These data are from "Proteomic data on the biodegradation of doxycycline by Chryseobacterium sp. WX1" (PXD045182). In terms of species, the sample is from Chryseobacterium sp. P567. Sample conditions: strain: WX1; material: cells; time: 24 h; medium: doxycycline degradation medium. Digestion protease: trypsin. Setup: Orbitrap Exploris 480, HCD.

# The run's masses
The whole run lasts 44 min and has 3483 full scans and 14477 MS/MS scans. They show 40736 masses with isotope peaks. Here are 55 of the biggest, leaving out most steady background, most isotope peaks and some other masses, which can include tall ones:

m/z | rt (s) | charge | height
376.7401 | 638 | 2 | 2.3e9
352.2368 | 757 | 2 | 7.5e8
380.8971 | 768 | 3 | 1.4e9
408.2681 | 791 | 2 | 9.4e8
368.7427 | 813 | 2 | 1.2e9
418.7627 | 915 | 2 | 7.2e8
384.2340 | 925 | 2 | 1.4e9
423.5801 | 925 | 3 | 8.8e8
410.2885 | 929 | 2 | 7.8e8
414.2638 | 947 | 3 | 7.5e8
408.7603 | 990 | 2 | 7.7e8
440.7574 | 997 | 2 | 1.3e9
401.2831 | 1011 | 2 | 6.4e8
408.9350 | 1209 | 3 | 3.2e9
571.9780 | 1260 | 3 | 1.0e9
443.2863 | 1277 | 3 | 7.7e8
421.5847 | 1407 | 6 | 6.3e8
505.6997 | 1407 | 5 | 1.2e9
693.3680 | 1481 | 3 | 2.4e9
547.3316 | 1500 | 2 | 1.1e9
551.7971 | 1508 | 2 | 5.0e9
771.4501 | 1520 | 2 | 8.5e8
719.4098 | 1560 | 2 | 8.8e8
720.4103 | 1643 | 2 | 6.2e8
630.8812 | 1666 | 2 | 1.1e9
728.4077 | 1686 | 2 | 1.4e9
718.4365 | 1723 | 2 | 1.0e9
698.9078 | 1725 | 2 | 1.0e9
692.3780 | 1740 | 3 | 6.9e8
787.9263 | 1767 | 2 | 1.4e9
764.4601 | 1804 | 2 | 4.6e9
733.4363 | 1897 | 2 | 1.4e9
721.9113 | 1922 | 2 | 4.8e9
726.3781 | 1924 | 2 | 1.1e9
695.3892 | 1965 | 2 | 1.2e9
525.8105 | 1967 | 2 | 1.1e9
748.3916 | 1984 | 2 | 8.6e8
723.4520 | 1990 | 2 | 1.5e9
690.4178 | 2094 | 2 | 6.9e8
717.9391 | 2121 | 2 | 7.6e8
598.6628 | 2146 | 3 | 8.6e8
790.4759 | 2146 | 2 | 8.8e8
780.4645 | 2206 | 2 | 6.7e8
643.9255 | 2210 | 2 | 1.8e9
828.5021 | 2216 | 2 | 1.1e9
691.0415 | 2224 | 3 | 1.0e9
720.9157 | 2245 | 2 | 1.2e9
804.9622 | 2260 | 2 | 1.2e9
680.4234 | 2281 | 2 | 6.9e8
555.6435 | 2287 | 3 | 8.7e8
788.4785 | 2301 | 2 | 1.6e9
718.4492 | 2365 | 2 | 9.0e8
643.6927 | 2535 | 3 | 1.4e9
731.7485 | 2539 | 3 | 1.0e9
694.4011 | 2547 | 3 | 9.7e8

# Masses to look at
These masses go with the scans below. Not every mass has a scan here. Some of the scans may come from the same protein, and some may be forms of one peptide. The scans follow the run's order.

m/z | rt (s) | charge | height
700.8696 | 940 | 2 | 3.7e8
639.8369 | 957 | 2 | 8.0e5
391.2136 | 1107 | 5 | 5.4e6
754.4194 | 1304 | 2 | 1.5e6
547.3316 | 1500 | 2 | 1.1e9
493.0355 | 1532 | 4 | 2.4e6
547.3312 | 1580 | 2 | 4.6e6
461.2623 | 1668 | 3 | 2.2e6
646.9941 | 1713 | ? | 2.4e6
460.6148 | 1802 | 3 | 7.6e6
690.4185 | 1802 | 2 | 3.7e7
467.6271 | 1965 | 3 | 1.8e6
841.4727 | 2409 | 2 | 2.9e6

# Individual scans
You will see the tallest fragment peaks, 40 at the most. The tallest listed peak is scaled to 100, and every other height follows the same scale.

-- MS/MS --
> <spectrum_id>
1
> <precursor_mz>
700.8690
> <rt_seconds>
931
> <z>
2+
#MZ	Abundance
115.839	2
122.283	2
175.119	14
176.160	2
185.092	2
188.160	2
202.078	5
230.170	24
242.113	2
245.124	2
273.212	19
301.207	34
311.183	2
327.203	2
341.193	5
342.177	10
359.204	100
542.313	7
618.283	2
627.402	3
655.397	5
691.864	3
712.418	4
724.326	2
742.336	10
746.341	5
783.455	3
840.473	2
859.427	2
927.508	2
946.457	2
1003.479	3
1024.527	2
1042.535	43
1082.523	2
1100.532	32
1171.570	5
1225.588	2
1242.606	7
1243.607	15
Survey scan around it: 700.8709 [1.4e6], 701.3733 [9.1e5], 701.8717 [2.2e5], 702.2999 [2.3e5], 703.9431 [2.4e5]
Assigned peaks:
175.12 → y1
185.09 → internal PS
230.17 → cleaved tag
242.11 → internal PGS
245.12 → y2-NH3
273.21 → a1
301.21 → b1
341.19 → y3-H2O
342.18 → y3-NH3
359.20 → y3
542.31 → b4
618.28 → y6
627.40 → a5
655.40 → b5
691.86 → p-H2O++
712.42 → b6
746.34 → y8
783.46 → b7
840.47 → b8
859.43 → y9
927.51 → b9
946.46 → y10
1003.48 → y11
1024.53 → b10-H2O
1042.54 → b10
1082.52 → y12-H2O
1100.53 → y12
Match: [+229.1629]-APGSIGAGSDPSR
Conf.: 0.99
From: Large ribosomal subunit protein uL3 (rplC, A0A411DNP4, Chryseobacterium indologenes)

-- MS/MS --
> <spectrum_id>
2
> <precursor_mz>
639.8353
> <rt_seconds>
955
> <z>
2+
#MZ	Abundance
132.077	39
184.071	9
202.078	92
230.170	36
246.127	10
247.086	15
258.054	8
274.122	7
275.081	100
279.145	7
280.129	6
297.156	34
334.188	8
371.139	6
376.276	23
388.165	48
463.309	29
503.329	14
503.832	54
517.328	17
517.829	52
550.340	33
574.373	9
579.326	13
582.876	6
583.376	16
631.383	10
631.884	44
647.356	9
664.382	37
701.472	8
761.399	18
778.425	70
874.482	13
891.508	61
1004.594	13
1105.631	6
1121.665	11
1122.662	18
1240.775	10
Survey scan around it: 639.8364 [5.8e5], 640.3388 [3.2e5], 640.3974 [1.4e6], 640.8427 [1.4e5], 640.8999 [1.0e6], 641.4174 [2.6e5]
Assigned peaks:
230.17 → cleaved tag
246.13 → internal C[+57.0215]I-CO
247.09 → a2
258.05 → b2-NH3
274.12 → internal C[+57.0215]I
275.08 → b2
371.14 → b3-NH3
376.28 → y1
388.17 → b3
463.31 → y2
550.34 → y3
647.36 → y4-NH3
664.38 → y4
761.40 → y5-NH3
778.43 → y5
874.48 → y6-NH3
891.51 → y6
1004.59 → y7
Match: NC[+57.0215]ILNNSSK[+229.1629]
Conf.: 0.99
From: SCP domain-containing protein (EU348_15680, A0A411DQ95, Chryseobacterium indologenes)

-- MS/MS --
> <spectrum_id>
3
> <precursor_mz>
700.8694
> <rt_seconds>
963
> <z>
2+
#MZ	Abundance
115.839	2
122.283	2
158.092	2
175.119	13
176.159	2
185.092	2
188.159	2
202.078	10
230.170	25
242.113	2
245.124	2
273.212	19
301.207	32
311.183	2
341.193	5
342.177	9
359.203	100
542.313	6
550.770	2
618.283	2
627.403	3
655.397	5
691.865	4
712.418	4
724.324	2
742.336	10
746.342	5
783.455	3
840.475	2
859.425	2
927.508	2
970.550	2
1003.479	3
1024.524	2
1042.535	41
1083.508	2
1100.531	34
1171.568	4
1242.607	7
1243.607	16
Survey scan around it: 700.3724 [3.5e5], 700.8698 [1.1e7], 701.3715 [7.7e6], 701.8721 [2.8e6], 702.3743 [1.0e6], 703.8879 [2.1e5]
Same precursor as scan 1. The peaks in common include that scan's b10, y1, y3, y6, y8, y9, y11 and y12.
Assigned peaks:
158.09 → y1-NH3
175.12 → y1
185.09 → internal PS
230.17 → cleaved tag
242.11 → internal PGS
245.12 → y2-NH3
273.21 → a1
301.21 → b1
341.19 → y3-H2O
342.18 → y3-NH3
359.20 → y3
542.31 → b4
550.77 → y12++
618.28 → y6
627.40 → a5
655.40 → b5
691.87 → p-H2O++
712.42 → b6
746.34 → y8
783.46 → b7
840.48 → b8
859.43 → y9
927.51 → b9
1003.48 → y11
1024.52 → b10-H2O
1042.54 → b10
1083.51 → y12-NH3
1100.53 → y12
Match: [+229.1629]-APGSIGAGSDPSR
Conf.: 0.99
From: Large ribosomal subunit protein uL3 (rplC, A0A411DNP4, Chryseobacterium indologenes)

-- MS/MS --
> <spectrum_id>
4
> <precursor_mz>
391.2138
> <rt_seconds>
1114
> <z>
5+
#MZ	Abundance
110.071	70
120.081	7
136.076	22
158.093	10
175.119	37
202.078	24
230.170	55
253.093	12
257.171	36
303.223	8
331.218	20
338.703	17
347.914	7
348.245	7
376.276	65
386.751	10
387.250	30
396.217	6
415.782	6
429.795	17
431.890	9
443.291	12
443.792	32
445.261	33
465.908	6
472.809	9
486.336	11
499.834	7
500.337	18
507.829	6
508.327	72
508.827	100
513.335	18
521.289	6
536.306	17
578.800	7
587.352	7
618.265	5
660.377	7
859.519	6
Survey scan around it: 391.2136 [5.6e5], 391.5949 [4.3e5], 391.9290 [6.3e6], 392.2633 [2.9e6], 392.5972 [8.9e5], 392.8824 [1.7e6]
Assigned peaks:
110.07 → imm. H
136.08 → imm. Y
230.17 → cleaved tag
257.17 → y2++
303.22 → a1
331.22 → b1
338.70 → y3++
376.28 → y1
396.22 → y4++
431.89 → y8+++
445.26 → b2
513.34 → y2
521.29 → y6++
578.80 → y7++
Match: [+229.1629]-TNLTHDHLDYHK[+229.1629]
Conf.: 0.99
From: UDP-N-acetylmuramoyl-L-alanyl-D-glutamate--2,6-diaminopimelate ligase (murE, A0A411DSB2, Chryseobacterium indologenes)

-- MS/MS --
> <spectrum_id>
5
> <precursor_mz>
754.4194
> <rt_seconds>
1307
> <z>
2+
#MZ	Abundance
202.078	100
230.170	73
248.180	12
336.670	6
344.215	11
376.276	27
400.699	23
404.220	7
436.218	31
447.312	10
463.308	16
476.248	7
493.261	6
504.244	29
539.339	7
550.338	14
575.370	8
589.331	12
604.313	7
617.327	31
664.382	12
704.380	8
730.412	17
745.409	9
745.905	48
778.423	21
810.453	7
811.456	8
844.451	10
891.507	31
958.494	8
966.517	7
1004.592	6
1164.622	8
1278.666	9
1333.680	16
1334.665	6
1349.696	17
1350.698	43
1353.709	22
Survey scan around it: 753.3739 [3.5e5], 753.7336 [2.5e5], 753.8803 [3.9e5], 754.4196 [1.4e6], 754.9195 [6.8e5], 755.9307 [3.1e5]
Relative to scan 2, the neutral mass is about 229.17 Da heavier. Recurring here: that scan's y1, y2, y3, y4, y5, y6 and y7. Moved by the same mass: scan 2's b2 to 504.24, b3 to 617.33.
Assigned peaks:
230.17 → cleaved tag
344.22 → b1
376.28 → y1
463.31 → y2
476.25 → a2
504.24 → b2
550.34 → y3
589.33 → a3
617.33 → b3
664.38 → y4
730.41 → b4
745.41 → p-H2O++
745.91 → p-NH3++
778.42 → y5
844.45 → b5
891.51 → y6
958.49 → b6
1004.59 → y7
1164.62 → y8
Match: [+229.1629]-NC[+57.0215]ILNNSSK[+229.1629]
Conf.: 0.99
From: SCP domain-containing protein (EU348_15680, A0A411DQ95, Chryseobacterium indologenes)

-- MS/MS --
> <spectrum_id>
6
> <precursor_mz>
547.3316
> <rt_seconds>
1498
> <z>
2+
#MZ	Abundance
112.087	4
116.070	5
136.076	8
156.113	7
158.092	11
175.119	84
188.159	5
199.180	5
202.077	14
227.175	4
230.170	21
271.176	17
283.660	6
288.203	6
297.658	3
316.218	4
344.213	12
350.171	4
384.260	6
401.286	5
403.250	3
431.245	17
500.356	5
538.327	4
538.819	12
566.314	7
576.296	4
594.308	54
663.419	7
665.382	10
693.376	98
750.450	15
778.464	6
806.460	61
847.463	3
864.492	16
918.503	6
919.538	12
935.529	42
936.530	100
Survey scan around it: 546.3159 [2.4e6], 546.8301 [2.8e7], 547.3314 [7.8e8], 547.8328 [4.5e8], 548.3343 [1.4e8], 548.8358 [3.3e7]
Assigned peaks:
112.09 → imm. R-NH3
136.08 → imm. Y
158.09 → y1-NH3
175.12 → y1
199.18 → internal II-CO
227.18 → internal II
230.17 → cleaved tag
271.18 → y2-NH3
288.20 → y2
316.22 → a1
344.21 → b1
350.17 → internal SYV
384.26 → y3-NH3
401.29 → y3
403.25 → a2
431.25 → b2
500.36 → y4
538.33 → p-H2O++
538.82 → p-NH3++
566.31 → a3
576.30 → b3-H2O
594.31 → b3
663.42 → y5
665.38 → a4
693.38 → b4
750.45 → y6
778.46 → a5
806.46 → b5
919.54 → b6
Match: [+229.1629]-NSYVIIR
Conf.: 0.99
From: Large ribosomal subunit protein uL3 (rplC, A0A411DNP4, Chryseobacterium indologenes)

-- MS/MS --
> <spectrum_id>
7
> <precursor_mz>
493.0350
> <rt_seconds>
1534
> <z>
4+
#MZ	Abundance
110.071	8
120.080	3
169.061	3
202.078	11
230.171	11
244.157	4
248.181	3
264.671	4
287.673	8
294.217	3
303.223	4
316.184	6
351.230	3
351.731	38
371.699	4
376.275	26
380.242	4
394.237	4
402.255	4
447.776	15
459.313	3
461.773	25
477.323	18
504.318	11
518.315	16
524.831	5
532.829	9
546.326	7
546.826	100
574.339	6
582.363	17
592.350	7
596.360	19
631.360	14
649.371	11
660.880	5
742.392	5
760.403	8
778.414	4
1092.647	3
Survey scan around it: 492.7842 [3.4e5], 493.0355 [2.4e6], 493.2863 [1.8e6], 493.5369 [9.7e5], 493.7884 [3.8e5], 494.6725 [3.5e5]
Assigned peaks:
230.17 → cleaved tag
287.67 → y3-H2O++
294.22 → b1++
316.18 → y4-H2O++
351.73 → b2++
376.28 → y1
380.24 → b3++
459.31 → y2-H2O
461.77 → b4++
477.32 → y2
518.32 → b5++
546.83 → b6++
574.34 → y3-H2O
592.35 → y3
596.36 → b7++
631.36 → y4-H2O
649.37 → y4
660.88 → b8++
760.40 → y5-H2O
778.41 → y5
1092.65 → b6
Match: [+229.1629]-K[+229.1629]N[+0.9840]GYLGVEGDTK[+229.1629]
Conf.: 0.99
From: SCP domain-containing protein (EU348_15680, A0A411DQ95, Chryseobacterium indologenes)

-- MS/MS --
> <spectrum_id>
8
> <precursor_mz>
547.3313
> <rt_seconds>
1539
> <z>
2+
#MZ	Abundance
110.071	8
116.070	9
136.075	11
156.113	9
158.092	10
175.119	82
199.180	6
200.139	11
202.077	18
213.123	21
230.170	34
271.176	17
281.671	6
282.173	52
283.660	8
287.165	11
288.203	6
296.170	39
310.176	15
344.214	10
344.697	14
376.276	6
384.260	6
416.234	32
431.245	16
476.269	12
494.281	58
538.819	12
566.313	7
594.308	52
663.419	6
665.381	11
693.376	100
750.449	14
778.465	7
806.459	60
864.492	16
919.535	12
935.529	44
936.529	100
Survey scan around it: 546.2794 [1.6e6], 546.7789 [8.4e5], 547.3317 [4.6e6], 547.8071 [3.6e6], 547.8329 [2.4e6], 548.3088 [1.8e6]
The same precursor as scan 6. Shared peaks include that scan's b2, b3, b4, b5, y1, y2, y5 and y6.
Assigned peaks:
136.08 → imm. Y
158.09 → y1-NH3
175.12 → y1
230.17 → cleaved tag
271.18 → y2-NH3
288.20 → y2
344.21 → b1
384.26 → y3-NH3
431.25 → b2
538.82 → p-NH3++
566.31 → a3
594.31 → b3
663.42 → y5
665.38 → a4
693.38 → b4
750.45 → y6
778.47 → a5
806.46 → b5
Match: [+229.1629]-NSYVIIR
Conf.: 0.99
From: Large ribosomal subunit protein uL3 (rplC, A0A411DNP4, Chryseobacterium indologenes)

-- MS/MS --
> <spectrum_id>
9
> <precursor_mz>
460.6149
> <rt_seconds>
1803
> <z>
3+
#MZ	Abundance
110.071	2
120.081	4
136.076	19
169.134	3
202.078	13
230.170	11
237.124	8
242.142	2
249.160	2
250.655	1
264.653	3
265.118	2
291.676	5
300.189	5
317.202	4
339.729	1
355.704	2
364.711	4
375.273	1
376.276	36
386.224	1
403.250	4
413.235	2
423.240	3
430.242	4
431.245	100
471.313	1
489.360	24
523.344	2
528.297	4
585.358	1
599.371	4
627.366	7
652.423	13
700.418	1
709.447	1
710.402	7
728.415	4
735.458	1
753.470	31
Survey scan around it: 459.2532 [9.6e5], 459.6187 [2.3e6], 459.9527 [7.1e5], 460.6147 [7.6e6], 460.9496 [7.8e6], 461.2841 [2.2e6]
Assigned peaks:
136.08 → imm. Y
230.17 → cleaved tag
237.12 → internal TY-CO
265.12 → internal TY
317.20 → b1
376.28 → y1
403.25 → a2
413.24 → b2-H2O
431.25 → b2
489.36 → y2
528.30 → b3
599.37 → a4
627.37 → b4
652.42 → y3
700.42 → a5
710.40 → b5-H2O
728.42 → b5
735.46 → y4-H2O
753.47 → y4
Match: [+229.1629]-SNPVTYLK[+229.1629]
Conf.: 0.99
From: UvrABC system protein A (uvrA, A0AAD0YZV7, Chryseobacterium indologenes)

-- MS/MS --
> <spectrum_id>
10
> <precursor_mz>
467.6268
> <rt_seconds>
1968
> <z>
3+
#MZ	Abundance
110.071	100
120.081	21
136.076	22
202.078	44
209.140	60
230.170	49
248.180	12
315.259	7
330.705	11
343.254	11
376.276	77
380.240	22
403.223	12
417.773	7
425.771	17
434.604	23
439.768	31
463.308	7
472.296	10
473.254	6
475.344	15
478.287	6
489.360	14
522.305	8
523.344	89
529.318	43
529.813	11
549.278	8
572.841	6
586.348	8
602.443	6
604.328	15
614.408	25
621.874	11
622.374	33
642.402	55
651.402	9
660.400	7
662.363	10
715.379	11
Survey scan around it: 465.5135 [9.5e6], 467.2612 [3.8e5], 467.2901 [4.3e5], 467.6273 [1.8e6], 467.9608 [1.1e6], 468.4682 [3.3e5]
Assigned peaks:
110.07 → imm. H
120.08 → imm. F
230.17 → cleaved tag
315.26 → a1
330.71 → y3++
343.25 → b1
376.28 → y1
380.24 → y4++
439.77 → b6++
523.34 → y2
529.32 → b3
529.81 → y7++
614.41 → a4
642.40 → b4
660.40 → y3
Match: [+229.1629]-IGQ[+0.9840]IVHFK[+229.1629]
Conf.: 0.98
From: Secretion protein HylD (AOB46_14790, A0A0N0IVA7, Chryseobacterium indologenes)

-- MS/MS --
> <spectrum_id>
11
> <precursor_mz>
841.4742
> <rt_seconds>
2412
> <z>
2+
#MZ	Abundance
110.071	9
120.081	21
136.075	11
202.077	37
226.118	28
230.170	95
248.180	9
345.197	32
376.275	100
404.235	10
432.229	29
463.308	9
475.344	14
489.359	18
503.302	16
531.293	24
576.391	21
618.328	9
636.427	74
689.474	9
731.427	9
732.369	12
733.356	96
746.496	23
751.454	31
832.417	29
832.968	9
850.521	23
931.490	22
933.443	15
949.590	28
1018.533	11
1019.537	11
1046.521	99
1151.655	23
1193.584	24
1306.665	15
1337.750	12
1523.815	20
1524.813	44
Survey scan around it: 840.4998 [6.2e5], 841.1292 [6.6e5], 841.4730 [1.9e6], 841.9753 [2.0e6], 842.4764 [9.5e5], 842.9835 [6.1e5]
Assigned peaks:
120.08 → imm. F
230.17 → cleaved tag
345.20 → b1
376.28 → y1
404.24 → a2
432.23 → b2
489.36 → y2
503.30 → a3
531.29 → b3
618.33 → b4
636.43 → y3
733.36 → b5
751.45 → y4
832.42 → b6
850.52 → y5
931.49 → b7
949.59 → y6
1046.52 → b8
1151.66 → y8
1193.58 → b9
1306.67 → b10
1337.75 → y10
Match: [+229.1629]-DSVSDVVDFIK[+229.1629]
Conf.: 0.99
From: UvrABC system protein A (uvrA, A0AAD0YZV7, Chryseobacterium indologenes)

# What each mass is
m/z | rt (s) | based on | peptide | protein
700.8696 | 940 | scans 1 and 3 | [+229.1629]-APGSIGAGSDPSR | rplC
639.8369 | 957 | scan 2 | NC[+57.0215]ILNNSSK[+229.1629] | SCP domain-containing protein (A0A411DQ95)
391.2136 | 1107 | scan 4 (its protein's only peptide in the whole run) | [+229.1629]-TNLTHDHLDYHK[+229.1629] | murE (rests on one peptide)
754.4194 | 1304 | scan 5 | [+229.1629]-NC[+57.0215]ILNNSSK[+229.1629] | SCP domain-containing protein (A0A411DQ95)
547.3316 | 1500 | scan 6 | [+229.1629]-NSYVIIR | rplC
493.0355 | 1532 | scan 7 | [+229.1629]-K[+229.1629]N[+0.9840]GYLGVEGDTK[+229.1629] | SCP domain-containing protein (A0A411DQ95)
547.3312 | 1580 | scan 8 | [+229.1629]-NSYVIIR | rplC
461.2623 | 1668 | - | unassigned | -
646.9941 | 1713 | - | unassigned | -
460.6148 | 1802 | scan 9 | [+229.1629]-SNPVTYLK[+229.1629] | uvrA
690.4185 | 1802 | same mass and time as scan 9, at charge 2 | [+229.1629]-SNPVTYLK[+229.1629] | uvrA
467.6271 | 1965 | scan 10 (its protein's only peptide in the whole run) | [+229.1629]-IGQ[+0.9840]IVHFK[+229.1629] | Secretion protein HylD (A0A0N0IVA7) (rests on one peptide)
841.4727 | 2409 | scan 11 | [+229.1629]-DSVSDVVDFIK[+229.1629] | uvrA

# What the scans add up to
- Scans 1, 3, 6 and 8: 2 peptides of Large ribosomal subunit protein uL3 (rplC, A0A411DNP4, Chryseobacterium indologenes). These scans cover residues 143-155 and 199-205 of its 208 residues.
- Scans 2, 5 and 7: 2 peptides of SCP domain-containing protein (EU348_15680, A0A411DQ95, Chryseobacterium indologenes). These scans cover residues 91-99 and 129-140 of its 193 residues.
- Scans 9 and 11: 2 peptides of UvrABC system protein A (uvrA, A0AAD0YZV7, Chryseobacterium indologenes). These scans cover residues 139-149 and 684-691 of its 930 residues.